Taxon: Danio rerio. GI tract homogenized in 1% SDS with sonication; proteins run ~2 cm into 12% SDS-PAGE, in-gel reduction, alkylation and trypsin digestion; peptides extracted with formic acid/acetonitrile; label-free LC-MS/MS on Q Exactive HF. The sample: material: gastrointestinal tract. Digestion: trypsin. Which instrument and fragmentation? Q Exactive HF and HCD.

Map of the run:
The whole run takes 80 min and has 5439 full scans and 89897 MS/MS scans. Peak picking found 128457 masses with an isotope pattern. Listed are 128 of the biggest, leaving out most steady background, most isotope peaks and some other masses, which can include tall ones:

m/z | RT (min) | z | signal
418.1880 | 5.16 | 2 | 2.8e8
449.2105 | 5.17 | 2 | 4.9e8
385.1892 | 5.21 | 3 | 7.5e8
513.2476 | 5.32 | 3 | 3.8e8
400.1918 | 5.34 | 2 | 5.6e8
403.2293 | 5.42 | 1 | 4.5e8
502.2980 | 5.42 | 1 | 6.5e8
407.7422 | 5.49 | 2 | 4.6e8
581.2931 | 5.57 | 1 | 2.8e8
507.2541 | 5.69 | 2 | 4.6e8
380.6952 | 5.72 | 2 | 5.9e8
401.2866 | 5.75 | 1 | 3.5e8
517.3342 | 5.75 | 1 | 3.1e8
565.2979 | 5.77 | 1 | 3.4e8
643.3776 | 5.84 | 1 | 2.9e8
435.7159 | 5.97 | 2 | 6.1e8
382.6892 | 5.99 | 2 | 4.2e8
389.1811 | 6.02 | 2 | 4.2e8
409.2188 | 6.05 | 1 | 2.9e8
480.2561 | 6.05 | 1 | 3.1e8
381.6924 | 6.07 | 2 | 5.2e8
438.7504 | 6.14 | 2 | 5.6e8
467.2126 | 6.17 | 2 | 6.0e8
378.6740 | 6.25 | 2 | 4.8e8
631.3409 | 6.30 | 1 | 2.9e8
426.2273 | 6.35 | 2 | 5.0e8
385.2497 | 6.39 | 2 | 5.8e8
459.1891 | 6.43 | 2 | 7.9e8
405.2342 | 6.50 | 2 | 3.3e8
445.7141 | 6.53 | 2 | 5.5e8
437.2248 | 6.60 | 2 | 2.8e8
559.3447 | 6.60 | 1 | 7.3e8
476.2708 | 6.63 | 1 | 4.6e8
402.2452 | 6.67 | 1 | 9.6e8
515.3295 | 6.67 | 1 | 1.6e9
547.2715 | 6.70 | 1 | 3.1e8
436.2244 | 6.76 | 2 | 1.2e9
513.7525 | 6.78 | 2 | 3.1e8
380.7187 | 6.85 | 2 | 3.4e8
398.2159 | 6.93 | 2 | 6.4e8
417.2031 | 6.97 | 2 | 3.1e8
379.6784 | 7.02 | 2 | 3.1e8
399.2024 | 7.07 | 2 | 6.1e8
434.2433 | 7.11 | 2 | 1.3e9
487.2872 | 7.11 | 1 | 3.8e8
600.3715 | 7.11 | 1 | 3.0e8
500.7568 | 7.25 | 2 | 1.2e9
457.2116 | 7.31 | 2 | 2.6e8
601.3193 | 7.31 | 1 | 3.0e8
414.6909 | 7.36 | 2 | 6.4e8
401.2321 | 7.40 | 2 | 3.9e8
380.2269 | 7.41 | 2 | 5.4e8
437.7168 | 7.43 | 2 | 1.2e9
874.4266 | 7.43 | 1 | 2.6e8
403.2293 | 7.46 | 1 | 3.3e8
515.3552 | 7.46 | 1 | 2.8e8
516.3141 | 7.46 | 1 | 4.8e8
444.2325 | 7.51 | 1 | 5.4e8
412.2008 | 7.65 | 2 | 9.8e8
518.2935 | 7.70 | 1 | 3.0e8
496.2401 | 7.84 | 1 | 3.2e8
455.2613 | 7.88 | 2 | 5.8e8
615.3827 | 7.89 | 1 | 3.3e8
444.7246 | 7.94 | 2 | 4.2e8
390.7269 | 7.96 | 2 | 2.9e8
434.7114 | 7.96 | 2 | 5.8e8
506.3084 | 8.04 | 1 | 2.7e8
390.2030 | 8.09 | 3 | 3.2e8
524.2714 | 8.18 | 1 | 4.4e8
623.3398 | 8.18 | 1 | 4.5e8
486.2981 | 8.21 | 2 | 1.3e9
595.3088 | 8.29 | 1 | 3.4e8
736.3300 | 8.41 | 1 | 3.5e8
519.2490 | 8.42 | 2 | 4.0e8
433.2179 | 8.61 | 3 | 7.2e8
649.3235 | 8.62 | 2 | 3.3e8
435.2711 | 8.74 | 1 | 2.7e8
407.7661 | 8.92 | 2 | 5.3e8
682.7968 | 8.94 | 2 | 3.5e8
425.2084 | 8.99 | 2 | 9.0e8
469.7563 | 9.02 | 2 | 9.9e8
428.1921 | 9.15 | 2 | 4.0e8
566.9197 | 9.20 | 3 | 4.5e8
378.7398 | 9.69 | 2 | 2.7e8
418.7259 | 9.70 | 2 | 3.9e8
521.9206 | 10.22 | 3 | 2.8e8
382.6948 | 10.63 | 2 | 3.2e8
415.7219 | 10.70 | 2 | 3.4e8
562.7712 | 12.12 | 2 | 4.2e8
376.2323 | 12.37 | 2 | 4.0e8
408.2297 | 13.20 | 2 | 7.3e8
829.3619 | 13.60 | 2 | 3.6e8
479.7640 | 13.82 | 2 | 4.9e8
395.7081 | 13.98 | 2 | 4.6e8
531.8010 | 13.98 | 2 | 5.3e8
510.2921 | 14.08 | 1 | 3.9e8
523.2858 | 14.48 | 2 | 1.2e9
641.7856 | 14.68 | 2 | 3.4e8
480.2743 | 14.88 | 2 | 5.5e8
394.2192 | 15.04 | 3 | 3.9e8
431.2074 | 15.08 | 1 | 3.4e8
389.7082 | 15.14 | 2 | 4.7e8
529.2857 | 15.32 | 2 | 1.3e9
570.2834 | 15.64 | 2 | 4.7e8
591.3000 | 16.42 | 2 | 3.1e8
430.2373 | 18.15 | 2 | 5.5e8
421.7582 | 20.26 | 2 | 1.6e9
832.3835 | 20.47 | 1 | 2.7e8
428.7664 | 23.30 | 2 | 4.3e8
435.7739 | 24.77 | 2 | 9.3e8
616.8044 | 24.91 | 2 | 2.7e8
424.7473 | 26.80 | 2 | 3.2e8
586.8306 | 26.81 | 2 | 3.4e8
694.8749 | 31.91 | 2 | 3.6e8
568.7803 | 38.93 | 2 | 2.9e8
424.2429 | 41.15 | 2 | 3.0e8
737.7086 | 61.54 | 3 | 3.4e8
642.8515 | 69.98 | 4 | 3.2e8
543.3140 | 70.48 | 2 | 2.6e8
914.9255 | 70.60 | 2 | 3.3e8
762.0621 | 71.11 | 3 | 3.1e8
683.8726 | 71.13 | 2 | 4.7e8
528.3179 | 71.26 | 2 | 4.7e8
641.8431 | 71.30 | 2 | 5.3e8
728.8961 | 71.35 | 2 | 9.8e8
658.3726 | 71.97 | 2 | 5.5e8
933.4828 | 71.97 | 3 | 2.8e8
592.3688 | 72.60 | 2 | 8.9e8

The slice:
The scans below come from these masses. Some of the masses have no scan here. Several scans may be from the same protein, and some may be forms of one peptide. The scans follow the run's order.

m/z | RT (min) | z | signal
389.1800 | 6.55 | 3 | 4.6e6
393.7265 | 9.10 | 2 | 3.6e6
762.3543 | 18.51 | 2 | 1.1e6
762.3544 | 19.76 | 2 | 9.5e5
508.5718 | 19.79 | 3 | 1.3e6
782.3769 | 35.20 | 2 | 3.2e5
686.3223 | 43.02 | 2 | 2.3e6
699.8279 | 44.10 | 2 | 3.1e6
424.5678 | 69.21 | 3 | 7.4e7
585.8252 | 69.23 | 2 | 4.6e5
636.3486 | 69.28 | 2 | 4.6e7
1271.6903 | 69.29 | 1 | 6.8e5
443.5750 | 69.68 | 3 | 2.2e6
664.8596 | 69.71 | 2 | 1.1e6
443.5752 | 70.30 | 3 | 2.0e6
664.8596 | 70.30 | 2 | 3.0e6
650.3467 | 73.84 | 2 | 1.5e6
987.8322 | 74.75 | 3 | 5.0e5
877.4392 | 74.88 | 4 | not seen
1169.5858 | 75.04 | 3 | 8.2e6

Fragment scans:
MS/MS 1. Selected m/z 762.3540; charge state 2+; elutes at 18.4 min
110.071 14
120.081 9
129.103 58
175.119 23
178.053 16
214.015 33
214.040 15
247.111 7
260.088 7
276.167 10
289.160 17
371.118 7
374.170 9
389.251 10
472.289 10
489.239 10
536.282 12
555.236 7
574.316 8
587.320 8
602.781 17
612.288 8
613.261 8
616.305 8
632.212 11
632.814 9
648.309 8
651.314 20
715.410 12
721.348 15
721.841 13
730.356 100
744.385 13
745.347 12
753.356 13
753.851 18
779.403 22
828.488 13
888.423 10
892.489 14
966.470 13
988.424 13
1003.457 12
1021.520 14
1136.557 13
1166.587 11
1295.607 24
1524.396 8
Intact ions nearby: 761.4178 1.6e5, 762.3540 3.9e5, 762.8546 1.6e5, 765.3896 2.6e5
Peak assignments:
- 175.12: y1
- 260.09: b3
- 276.17: y2
- 371.12: b4-H2O
- 389.25: y3
- 472.29: y4-CH4SO
- 536.28: y4
- 632.21: b6
- 632.81: y10^2
- 651.31: y5
- 715.41: y6-CH4SO
- 730.36: precursor-CH4SO^2
- 753.36: precursor-H2O^2
- 753.85: precursor-H2O^2 M+1
- 779.40: y6
- 828.49: y7-CH4SO
- 892.49: y7
- 988.42: b9
Putative IDs:
1) SGN(deam)ENELKDM(ox)ITR, leaning, 80%
2) SGNEN(deam)ELKDM(ox)ITR, doubtful, 15%
The site of the modification is ambiguous.
From: Alpha-amylase (amy2a, Q6P5J0)

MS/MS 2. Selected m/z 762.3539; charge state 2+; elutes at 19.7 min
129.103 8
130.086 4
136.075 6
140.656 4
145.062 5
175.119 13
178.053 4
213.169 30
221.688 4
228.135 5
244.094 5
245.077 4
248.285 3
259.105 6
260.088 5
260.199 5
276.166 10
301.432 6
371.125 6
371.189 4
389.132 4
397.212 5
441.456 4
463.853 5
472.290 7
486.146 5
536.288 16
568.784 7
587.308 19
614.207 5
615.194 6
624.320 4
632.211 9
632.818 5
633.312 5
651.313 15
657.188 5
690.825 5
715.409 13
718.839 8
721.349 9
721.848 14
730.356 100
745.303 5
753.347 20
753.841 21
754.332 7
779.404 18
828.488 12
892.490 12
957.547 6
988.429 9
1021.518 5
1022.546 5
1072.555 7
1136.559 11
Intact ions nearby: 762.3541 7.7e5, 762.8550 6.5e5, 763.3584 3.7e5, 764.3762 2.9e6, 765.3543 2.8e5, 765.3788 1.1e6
Peak assignments:
- 145.06: b2
- 175.12: y1
- 260.09: b3
- 276.17: y2
- 371.13: b4-H2O
- 389.13: b4
- 472.29: y4-CH4SO
- 486.15: b5-NH3
- 536.29: y4
- 614.21: b6-H2O
- 615.19: b6-NH3
- 632.21: b6
- 632.82: y10^2
- 633.31: y5-H2O
- 651.31: y5
- 715.41: y6-CH4SO
- 718.84: y12^2
- 730.36: precursor-CH4SO^2
- 745.30: b7
- 753.35: precursor-H2O^2
- 753.84: precursor-NH3^2
- 779.40: y6
- 892.49: y7
- 988.43: b9
- 1021.52: y8
Putative IDs:
1) SGN(deam)ENELKDM(ox)ITR, tentative, 60%
2) SGNEN(deam)ELKDM(ox)ITR, tentative, 40%
The site of the modification is ambiguous.
From: Alpha-amylase (amy2a, Q6P5J0)

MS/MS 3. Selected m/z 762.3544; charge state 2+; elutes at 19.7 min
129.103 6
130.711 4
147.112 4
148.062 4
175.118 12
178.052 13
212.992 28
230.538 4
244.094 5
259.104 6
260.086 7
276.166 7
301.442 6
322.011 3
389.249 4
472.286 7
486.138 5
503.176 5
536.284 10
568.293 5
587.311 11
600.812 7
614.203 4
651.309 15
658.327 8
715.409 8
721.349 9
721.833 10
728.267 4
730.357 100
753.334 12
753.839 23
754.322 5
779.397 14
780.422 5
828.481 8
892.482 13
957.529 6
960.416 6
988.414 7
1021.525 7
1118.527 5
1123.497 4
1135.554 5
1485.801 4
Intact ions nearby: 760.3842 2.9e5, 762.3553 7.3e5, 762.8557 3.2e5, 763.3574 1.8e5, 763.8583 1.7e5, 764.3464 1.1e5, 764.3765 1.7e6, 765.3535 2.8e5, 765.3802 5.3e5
Peak assignments:
- 175.12: y1
- 260.09: b3
- 276.17: y2
- 389.25: y3
- 472.29: y4-CH4SO
- 486.14: b5-NH3
- 503.18: b5
- 536.28: y4
- 568.29: y9^2
- 587.31: y5-CH4SO
- 614.20: b6-H2O
- 651.31: y5
- 715.41: y6-CH4SO
- 728.27: b7-NH3
- 753.33: precursor-H2O^2
- 753.84: precursor-NH3^2
- 779.40: y6
- 892.48: y7
- 957.53: y8-CH4SO
- 960.42: a9
- 988.41: b9
- 1021.53: y8
Putative IDs:
1) SGN(deam)ENELKDM(ox)ITR, fairly confident, 90%
From: Alpha-amylase (amy2a, Q6P5J0)

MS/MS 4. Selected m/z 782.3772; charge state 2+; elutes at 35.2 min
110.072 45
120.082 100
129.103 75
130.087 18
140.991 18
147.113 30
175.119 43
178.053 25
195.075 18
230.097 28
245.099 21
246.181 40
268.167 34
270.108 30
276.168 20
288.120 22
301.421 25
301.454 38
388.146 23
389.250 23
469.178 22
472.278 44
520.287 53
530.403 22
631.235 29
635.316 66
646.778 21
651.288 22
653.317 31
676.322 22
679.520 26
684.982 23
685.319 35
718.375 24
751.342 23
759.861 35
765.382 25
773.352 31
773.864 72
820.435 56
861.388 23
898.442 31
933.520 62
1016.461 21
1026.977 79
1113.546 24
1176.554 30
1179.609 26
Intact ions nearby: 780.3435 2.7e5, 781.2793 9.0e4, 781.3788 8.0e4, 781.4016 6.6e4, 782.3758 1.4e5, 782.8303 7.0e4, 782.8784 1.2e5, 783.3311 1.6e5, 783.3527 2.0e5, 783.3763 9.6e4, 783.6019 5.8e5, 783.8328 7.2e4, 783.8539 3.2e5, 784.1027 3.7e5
Relative to scan 3, this peptide measures about 40.05 Da heavier. The peaks in common include scan 3's y1, y2 and y3.
Peak assignments:
- 175.12: y1
- 276.17: y2
- 388.15: b4
- 389.25: y3
- 520.29: y4
- 631.24: b6
- 635.32: y5
- 653.32: y10^2
- 773.86: precursor-NH3^2
- 820.44: y6
- 933.52: y7
Putative IDs:
1) SGNENELK(cam)DMITR, leaning, 70%
From: Alpha-amylase (amy2a, Q6P5J0), if the peptide is right

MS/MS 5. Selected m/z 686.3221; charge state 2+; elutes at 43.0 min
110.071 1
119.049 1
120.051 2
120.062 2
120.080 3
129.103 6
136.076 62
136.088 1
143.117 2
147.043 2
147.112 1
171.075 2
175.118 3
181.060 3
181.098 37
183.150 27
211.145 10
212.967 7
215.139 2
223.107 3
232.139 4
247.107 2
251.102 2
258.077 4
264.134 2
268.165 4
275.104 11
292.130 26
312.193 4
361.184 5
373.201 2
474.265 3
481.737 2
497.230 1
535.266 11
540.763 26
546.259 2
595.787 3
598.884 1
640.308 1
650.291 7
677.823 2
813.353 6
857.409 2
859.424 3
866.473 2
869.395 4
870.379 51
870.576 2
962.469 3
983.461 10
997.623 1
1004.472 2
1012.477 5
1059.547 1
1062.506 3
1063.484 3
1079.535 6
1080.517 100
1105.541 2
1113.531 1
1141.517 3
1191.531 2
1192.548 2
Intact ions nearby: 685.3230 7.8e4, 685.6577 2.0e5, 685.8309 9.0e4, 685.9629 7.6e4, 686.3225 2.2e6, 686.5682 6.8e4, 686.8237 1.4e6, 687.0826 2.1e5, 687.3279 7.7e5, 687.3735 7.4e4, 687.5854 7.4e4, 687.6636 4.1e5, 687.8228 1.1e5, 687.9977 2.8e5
Peak assignments:
- 136.08: imm. Y
- 175.12: y1
- 183.15: PI-CO internal
- 211.15: PI internal
- 264.13: a2
- 268.17: PIG internal
- 275.10: b2-NH3
- 292.13: b2
- 361.18: a3
- 535.27: y4
- 540.76: y9^2
- 546.26: PIGYN(deam) internal
- 595.79: y10-H2O^2
- 650.29: y5
- 813.35: y6
- 870.38: y7
- 983.46: y8
- 1062.51: y9-H2O
- 1063.48: y9-NH3
- 1080.52: y9
- 1191.53: y10-NH3
Putative IDs:
1) YQPIGYN(deam)LC(cam)SR, confident, 99%
From: Alpha-amylase (amy2a, Q6P5J0)

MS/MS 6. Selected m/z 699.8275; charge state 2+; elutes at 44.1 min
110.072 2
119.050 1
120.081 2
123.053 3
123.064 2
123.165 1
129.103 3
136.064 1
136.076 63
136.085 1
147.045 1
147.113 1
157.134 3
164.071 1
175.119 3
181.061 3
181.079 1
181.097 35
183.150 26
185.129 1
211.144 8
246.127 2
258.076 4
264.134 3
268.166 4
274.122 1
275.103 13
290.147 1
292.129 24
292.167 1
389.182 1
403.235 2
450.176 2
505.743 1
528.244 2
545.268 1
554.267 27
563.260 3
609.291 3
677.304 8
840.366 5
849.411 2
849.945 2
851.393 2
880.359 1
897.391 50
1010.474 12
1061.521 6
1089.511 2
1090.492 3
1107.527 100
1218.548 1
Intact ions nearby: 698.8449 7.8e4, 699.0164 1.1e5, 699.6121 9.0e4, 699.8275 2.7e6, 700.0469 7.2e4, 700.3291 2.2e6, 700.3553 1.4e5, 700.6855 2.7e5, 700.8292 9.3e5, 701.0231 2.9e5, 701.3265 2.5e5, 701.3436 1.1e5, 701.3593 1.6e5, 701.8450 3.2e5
Against scan 5, the neutral mass is about 27.01 Da heavier. Recurring here: that scan's b2 and y1. Shifted by that mass: that scan's y5 to 677.30, y6 to 840.37, y7 to 897.39, y8 to 1010.47, y9 to 1107.53.
Peak assignments:
- 136.08: imm. Y
- 175.12: y1
- 183.15: PI-CO internal
- 211.14: PI internal
- 264.13: a2
- 268.17: PIG internal
- 274.12: b2-H2O
- 275.10: b2-NH3
- 290.15: y2
- 292.13: b2
- 389.18: b3
- 450.18: y3
- 505.74: y8^2
- 554.27: y9^2
- 563.26: y4
- 609.29: y10-H2O^2
- 677.30: y5
- 840.37: y6
- 880.36: y7-NH3
- 897.39: y7
- 1010.47: y8
- 1089.51: y9-H2O
- 1090.49: y9-NH3
- 1107.53: y9
- 1218.55: y10-NH3
Putative IDs:
1) YQPIGYNLC(cam)S(fo)R, fairly confident, 90%
From: Alpha-amylase (amy2a, Q6P5J0)

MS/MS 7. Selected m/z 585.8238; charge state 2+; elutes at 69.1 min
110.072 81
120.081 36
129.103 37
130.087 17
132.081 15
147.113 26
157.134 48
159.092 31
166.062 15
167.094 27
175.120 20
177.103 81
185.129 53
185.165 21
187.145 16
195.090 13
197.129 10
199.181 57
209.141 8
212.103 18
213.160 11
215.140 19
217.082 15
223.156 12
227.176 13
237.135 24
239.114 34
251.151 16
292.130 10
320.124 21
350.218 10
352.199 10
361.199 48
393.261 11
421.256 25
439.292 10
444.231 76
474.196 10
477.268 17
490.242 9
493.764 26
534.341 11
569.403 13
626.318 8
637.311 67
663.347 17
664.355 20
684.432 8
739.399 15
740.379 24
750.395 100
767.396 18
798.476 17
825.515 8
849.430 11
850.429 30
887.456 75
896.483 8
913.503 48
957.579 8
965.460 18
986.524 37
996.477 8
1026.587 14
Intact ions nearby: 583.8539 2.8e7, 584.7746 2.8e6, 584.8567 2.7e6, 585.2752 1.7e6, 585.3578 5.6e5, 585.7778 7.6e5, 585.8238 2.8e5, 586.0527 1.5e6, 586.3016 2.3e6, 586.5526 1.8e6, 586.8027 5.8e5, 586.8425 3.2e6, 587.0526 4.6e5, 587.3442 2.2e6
Peak assignments:
- 110.07: imm. H
- 120.08: imm. F
- 157.13: a2
- 159.09: imm. W
- 175.12: y1
- 185.13: b2
- 185.17: IV-CO internal
- 209.14: VH-CO internal
- 213.16: IV internal
- 223.16: HL-CO internal
- 237.14: VH internal
- 251.15: HL internal
- 350.22: IVH internal
- 361.20: y2
- 393.26: a4
- 421.26: b4
- 444.23: y6^2
- 490.24: y3
- 493.76: y7^2
- 534.34: b5
- 637.31: y4
- 750.40: y5
- 887.46: y6
- 986.52: y7
Putative IDs:
1) AIVHLFEWR, confident, 99%
From: Alpha-amylase (amy2a, Q6P5J0)

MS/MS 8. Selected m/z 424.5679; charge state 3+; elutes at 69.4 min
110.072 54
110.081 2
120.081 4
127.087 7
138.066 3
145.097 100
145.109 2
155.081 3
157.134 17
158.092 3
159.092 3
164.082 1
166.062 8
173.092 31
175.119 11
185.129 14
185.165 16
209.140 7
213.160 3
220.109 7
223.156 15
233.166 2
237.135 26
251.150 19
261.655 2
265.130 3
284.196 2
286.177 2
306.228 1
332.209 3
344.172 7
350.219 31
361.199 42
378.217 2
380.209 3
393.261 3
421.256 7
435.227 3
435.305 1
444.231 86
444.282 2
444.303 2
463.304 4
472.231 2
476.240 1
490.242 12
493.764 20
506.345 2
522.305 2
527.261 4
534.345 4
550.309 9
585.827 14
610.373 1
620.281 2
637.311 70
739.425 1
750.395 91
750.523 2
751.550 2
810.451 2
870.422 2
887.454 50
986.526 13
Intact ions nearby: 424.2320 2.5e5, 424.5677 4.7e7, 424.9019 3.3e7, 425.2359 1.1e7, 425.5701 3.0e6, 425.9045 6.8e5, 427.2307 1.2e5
Against scan 7, this peptide measures about 101.05 Da heavier. The two peak together, so the shorter may have broken off the longer in the ion source. Shared peaks include scan 7's y2, y3, y4, y5, y6, y6^2, y7 and y7^2. Moved by the same mass: scan 7's b2 to 286.18 (b3 here), b4 to 522.31 (b5 here).
Peak assignments:
- 110.07: imm. H
- 120.08: imm. F
- 145.10: a2
- 155.08: b2-H2O
- 157.13: AI-CO internal
- 158.09: y1-NH3
- 159.09: imm. W
- 173.09: b2
- 175.12: y1
- 185.13: AI internal
- 185.17: IV-CO internal
- 209.14: VH-CO internal
- 213.16: IV internal
- 223.16: HL-CO internal
- 237.14: VH internal
- 251.15: HL internal
- 261.66: b5^2
- 284.20: AIV internal
- 286.18: b3
- 344.17: y2-NH3
- 350.22: IVH internal
- 361.20: y2
- 421.26: AIVH internal
- 435.23: y6-H2O^2
- 444.23: y6^2
- 463.30: IVHL internal
- 472.23: y3-H2O
- 490.24: y3
- 493.76: y7^2
- 522.31: b5
- 527.26: HLFE internal
- 550.31: y8^2
- 585.83: y9^2
- 620.28: y4-NH3
- 637.31: y4
- 750.40: y5
- 870.42: y6-NH3
- 887.45: y6
- 986.53: y7
Putative IDs:
1) TAIVHLFEWR, confident, 99%
From: Alpha-amylase (amy2a, Q6P5J0)

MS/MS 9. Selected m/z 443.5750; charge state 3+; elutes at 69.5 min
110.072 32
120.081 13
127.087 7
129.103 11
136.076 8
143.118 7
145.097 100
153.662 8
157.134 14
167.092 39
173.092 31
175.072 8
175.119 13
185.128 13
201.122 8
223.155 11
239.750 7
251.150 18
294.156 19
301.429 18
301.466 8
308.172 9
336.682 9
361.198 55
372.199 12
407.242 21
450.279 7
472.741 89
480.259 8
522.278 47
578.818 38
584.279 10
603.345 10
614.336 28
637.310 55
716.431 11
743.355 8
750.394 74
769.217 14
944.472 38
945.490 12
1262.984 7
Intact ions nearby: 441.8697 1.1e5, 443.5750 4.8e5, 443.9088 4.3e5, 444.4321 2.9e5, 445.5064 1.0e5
Relative to scan 8, this peptide measures about 57.02 Da heavier. Shared peaks include scan 8's b2, y1, y2, y4 and y5. Moved by the same mass, divided by the ion's charge: scan 8's y6 to 944.47, y6^2 to 472.74, y7^2 to 522.28, y8^2 to 578.82, y9^2 to 614.34.
Peak assignments:
- 110.07: imm. H
- 120.08: imm. F
- 145.10: a2
- 157.13: AI-CO internal
- 173.09: b2
- 175.12: y1
- 185.13: AI internal
- 294.16: VH(cam) internal
- 308.17: H(cam)L internal
- 361.20: y2
- 407.24: IVH(cam) internal
- 472.74: y6^2
- 522.28: y7^2
- 578.82: y8^2
- 584.28: H(cam)LFE internal
- 614.34: y9^2
- 637.31: y4
- 750.39: y5
- 944.47: y6
Putative IDs:
1) TAIVH(cam)LFEWR, fairly confident, 90%
From: Alpha-amylase (amy2a, Q6P5J0)

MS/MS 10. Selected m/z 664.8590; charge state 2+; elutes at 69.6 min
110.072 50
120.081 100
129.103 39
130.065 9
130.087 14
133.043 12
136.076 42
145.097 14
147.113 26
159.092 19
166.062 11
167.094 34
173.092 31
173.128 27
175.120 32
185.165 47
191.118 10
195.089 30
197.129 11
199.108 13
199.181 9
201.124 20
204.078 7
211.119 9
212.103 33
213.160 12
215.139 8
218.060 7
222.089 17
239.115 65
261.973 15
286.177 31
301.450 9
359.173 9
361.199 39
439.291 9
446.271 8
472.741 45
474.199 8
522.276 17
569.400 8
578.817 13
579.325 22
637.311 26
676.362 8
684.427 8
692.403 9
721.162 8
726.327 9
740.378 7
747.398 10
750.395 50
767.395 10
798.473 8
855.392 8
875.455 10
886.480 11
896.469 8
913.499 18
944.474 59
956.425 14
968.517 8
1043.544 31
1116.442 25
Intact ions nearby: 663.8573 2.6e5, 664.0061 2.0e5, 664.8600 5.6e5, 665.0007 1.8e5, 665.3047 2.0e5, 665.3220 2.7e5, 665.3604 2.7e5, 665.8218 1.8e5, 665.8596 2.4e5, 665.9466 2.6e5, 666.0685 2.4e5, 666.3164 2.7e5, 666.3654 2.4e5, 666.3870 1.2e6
The same neutral mass as scan 9, in a different charge state and at about the same time. The peaks in common include that scan's y1, y2, y4, y5, y6, y6^2, y7^2 and y8^2.
Peak assignments:
- 110.07: imm. H
- 120.08: imm. F
- 145.10: a2
- 159.09: imm. W
- 173.09: b2
- 175.12: y1
- 185.17: IV-CO internal
- 213.16: IV internal
- 286.18: b3
- 361.20: y2
- 472.74: y6^2
- 522.28: y7^2
- 578.82: y8^2
- 579.33: b5
- 637.31: y4
- 750.40: y5
- 944.47: y6
- 968.52: b8
- 1043.54: y7
Putative IDs:
1) TAIVH(cam)LFEWR, fairly confident, 90%
From: Alpha-amylase (amy2a, Q6P5J0)

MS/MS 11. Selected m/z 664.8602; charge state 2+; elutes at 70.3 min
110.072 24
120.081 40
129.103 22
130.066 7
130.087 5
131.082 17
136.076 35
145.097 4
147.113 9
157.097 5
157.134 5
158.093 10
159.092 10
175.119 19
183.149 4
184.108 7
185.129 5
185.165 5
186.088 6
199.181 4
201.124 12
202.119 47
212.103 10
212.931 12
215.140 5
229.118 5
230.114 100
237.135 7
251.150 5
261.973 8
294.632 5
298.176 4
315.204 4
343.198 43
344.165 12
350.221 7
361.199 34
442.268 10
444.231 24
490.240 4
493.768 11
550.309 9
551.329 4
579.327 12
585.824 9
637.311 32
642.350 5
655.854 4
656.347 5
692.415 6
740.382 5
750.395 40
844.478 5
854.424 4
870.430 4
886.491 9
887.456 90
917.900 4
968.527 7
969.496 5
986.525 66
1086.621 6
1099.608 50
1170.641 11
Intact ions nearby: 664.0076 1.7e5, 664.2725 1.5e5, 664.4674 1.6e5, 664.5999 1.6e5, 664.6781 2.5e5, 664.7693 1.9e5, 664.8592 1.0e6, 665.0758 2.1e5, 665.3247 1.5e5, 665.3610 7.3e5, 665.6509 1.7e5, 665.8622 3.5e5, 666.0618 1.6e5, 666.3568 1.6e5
Same precursor as scan 10. A modification may sit on another residue here, which would move the fragments between the two sites. The peaks in common include that scan's b5, b8, y1, y2, y4 and y5.
Peak assignments:
- 110.07: imm. H
- 120.08: imm. F
- 131.08: a1
- 157.13: AI-CO internal
- 158.09: y1-NH3
- 159.09: imm. W
- 175.12: y1
- 185.13: AI internal
- 202.12: a2
- 212.10: b2-H2O
- 230.11: b2
- 237.14: VH internal
- 251.15: HL internal
- 315.20: a3
- 343.20: b3
- 350.22: IVH internal
- 361.20: y2
- 442.27: b4
- 444.23: y6^2
- 490.24: y3
- 493.77: y7^2
- 550.31: y8^2
- 551.33: a5
- 579.33: b5
- 585.82: y9^2
- 637.31: y4
- 655.85: precursor-H2O^2
- 656.35: precursor-NH3^2
- 692.42: b6
- 750.40: y5
- 870.43: y6-NH3
- 887.46: y6
- 968.53: b8
- 969.50: y7-NH3
- 986.53: y7
- 1099.61: y8
- 1170.64: y9
Putative IDs:
1) (cam)-TAIVHLFEWR, fairly confident, 85%
From: Alpha-amylase (amy2a, Q6P5J0)

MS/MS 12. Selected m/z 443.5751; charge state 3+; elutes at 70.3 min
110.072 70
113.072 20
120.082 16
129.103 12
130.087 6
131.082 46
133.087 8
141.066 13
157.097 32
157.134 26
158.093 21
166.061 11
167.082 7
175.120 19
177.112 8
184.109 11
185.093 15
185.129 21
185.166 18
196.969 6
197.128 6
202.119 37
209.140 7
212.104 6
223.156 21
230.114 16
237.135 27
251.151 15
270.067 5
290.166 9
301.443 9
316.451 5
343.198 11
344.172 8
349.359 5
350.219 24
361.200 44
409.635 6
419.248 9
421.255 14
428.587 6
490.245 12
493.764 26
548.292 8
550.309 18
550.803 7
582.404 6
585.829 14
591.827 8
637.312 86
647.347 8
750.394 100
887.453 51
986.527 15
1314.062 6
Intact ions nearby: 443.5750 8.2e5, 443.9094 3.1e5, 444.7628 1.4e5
The same neutral mass as scan 10, in a different charge state. A modification may sit on another residue here, which would move the fragments between the two sites. Shared peaks include that scan's y1, y2, y4 and y5.
Peak assignments:
- 110.07: imm. H
- 120.08: imm. F
- 131.08: a1
- 157.13: AI-CO internal
- 158.09: y1-NH3
- 175.12: y1
- 185.13: AI internal
- 202.12: a2
- 209.14: VH-CO internal
- 212.10: b2-H2O
- 223.16: HL-CO internal
- 230.11: b2
- 237.14: VH internal
- 251.15: HL internal
- 290.17: b5^2
- 343.20: b3
- 344.17: y2-NH3
- 350.22: IVH internal
- 361.20: y2
- 421.26: AIVH internal
- 490.25: y3
- 493.76: y7^2
- 550.31: y8^2
- 585.83: y9^2
- 637.31: y4
- 750.39: y5
- 887.45: y6
- 986.53: y7
Putative IDs:
1) (cam)-TAIVHLFEWR, fairly confident, 90%
From: Alpha-amylase (amy2a, Q6P5J0)

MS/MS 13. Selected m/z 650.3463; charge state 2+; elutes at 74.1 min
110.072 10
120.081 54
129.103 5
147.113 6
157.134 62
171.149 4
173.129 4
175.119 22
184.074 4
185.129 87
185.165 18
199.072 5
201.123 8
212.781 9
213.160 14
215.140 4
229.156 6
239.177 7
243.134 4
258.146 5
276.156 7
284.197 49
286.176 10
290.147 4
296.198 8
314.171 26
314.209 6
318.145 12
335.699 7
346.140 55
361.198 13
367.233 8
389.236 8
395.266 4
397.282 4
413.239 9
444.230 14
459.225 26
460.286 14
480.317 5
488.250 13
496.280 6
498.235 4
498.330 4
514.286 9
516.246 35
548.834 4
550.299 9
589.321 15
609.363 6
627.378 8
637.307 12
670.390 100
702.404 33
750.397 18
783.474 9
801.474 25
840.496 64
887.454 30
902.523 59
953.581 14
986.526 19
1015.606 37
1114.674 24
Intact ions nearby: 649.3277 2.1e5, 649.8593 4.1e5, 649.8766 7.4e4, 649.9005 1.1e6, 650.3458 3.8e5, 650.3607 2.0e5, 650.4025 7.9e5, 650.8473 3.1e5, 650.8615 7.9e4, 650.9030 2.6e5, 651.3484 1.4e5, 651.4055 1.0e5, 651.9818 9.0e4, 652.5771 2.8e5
Against scan 8, this peptide measures about 28.00 Da heavier. The peaks in common include that scan's y1, y2, y4, y5, y6, y6^2 and y7. Shifted by that mass: scan 8's b3 to 314.17, b5 to 550.30.
Peak assignments:
- 110.07: imm. H
- 120.08: imm. F
- 175.12: y1
- 284.20: AIV internal
- 286.18: a3
- 314.17: b3
- 361.20: y2
- 413.24: b4
- 444.23: y6^2
- 550.30: b5
- 637.31: y4
- 750.40: y5
- 887.45: y6
- 986.53: y7
Putative IDs:
1) (fo)-TAIVHLFEWR, leaning, 75%
2) T(fo)AIVHLFEWR, doubtful, 5%
The site of the modification is ambiguous.
From: Alpha-amylase (amy2a, Q6P5J0)

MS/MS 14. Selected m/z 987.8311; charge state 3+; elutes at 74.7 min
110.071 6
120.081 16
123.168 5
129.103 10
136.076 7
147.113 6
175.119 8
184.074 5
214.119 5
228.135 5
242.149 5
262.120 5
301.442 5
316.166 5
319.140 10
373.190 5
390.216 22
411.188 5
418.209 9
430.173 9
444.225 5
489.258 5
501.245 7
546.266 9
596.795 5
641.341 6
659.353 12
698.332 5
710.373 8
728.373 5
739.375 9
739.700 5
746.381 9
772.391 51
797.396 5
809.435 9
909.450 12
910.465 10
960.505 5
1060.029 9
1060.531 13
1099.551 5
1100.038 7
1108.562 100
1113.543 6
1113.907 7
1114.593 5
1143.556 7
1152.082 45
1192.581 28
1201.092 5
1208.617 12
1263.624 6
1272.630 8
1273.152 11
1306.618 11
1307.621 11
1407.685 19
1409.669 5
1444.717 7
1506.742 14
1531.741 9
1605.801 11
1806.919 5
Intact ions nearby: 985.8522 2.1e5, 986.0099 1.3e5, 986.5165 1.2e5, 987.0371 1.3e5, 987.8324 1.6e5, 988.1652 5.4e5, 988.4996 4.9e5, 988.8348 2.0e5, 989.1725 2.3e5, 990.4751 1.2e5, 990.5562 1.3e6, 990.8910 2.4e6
Peak assignments:
- 110.07: imm. H
- 120.08: imm. F
- 175.12: y1
- 214.12: GGV internal
- 228.14: VQ internal
- 242.15: QI internal
- 262.12: b3
- 319.14: b4
- 390.22: a5
- 411.19: PPSE internal
- 418.21: b5
- 489.26: y3
- 546.27: b6
- 596.80: y8^2
- 641.34: b7-H2O
- 659.35: b7
- 728.37: b8-H2O
- 746.38: b8
- 772.39: y5
- 909.45: y6
- 1060.03: y17^2
- 1060.53: y17^2 M+1
- 1099.55: y18-H2O^2
- 1100.04: y18-NH3^2
- 1108.56: y18^2
- 1143.56: y19-NH3^2
- 1152.08: y19^2
- 1192.58: y8
- 1208.62: y20^2
- 1306.62: y9
- 1307.62: y9 M+1
- 1407.69: y10
- 1506.74: y11
- 1605.80: y12
Putative IDs:
1) GFGGVQISPPSESIVVTNPWHPWWQR, confident, 99%
From: Alpha-amylase (amy2a, Q6P5J0)

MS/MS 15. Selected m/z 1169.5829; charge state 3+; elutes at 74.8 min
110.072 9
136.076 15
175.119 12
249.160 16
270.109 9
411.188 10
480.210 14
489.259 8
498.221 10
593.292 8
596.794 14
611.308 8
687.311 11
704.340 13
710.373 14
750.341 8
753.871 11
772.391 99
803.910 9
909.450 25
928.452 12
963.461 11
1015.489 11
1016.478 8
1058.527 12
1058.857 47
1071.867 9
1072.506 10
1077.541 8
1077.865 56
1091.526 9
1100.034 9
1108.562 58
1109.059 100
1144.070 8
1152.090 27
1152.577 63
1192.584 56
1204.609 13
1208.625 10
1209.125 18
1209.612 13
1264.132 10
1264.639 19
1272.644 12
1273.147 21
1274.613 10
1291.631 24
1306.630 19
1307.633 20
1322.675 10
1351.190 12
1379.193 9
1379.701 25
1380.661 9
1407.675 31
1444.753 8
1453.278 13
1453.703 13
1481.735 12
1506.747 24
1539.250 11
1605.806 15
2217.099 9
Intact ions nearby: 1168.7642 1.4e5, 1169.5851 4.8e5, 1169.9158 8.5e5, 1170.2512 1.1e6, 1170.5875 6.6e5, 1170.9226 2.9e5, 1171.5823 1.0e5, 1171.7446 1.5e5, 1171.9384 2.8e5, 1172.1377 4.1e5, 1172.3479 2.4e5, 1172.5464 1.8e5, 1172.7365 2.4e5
Peak assignments: no ion series assigned
Putative IDs: unknown

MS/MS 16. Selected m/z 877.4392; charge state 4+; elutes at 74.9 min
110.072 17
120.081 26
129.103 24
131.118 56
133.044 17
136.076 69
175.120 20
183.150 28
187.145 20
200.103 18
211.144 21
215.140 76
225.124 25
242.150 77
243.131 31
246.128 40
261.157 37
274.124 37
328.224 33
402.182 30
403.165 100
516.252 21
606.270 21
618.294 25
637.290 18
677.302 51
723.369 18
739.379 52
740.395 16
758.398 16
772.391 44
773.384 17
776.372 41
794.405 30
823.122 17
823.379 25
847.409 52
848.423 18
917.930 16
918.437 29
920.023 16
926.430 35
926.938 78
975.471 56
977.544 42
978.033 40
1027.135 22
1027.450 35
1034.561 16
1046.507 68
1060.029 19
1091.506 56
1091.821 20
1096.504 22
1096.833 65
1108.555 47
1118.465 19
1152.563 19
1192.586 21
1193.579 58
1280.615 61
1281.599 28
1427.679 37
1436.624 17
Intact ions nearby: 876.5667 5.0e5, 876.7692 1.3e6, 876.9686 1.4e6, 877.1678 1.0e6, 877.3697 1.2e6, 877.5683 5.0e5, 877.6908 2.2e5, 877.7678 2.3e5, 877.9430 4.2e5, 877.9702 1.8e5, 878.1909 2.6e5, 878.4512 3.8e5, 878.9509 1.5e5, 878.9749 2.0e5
Peak assignments:
- 110.07: imm. H
- 120.08: imm. F
- 136.08: imm. Y
- 175.12: y1
- 739.38: y18^3
- 772.39: y5
- 794.41: y12-H2O^2
- 1060.03: y17^2
- 1091.51: b11
- 1108.56: y18^2
- 1192.59: y8
Putative IDs:
1) YLGPN(deam)GFGGVQISPPSESIVVTNPWHPWWQR, tentative, 40%
From: Alpha-amylase (amy2a, Q6P5J0), if the peptide is right

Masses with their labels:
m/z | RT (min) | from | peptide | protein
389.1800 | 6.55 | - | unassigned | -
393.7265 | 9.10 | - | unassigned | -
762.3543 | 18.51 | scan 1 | SGN(deam)ENELKDM(ox)ITR (site uncertain) | amy2a
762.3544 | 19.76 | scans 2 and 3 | SGN(deam)ENELKDM(ox)ITR | amy2a
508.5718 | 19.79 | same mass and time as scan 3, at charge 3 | SGN(deam)ENELKDM(ox)ITR | amy2a
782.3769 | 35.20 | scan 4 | SGNENELK(cam)DMITR (uncertain) | amy2a, if the peptide is right
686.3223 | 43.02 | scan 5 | YQPIGYN(deam)LC(cam)SR | amy2a
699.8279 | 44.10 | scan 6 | YQPIGYNLC(cam)S(fo)R | amy2a
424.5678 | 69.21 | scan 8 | TAIVHLFEWR | amy2a
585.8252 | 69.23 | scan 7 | AIVHLFEWR | amy2a
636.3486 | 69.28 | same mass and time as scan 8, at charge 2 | TAIVHLFEWR | amy2a
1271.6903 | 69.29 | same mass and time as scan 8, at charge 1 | TAIVHLFEWR | amy2a
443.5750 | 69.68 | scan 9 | TAIVH(cam)LFEWR | amy2a
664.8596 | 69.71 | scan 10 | TAIVH(cam)LFEWR | amy2a
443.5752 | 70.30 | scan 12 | (cam)-TAIVHLFEWR | amy2a
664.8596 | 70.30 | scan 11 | (cam)-TAIVHLFEWR | amy2a
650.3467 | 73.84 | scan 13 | (fo)-TAIVHLFEWR (site uncertain) | amy2a
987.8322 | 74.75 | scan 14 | GFGGVQISPPSESIVVTNPWHPWWQR | amy2a
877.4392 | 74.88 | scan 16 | YLGPN(deam)GFGGVQISPPSESIVVTNPWHPWWQR (only a guess) | amy2a, if the peptide is right
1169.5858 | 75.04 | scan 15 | unassigned | -

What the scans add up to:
- Scans 1, 2, 3, 5, 6, 7, 8, 9, 10, 11, 12, 13 and 14: 5 peptides of Alpha-amylase (amy2a, Q6P5J0). These scans cover residues 26-35 and 51-100 of its 512 residues. Scans 4 and 16 may belong here too.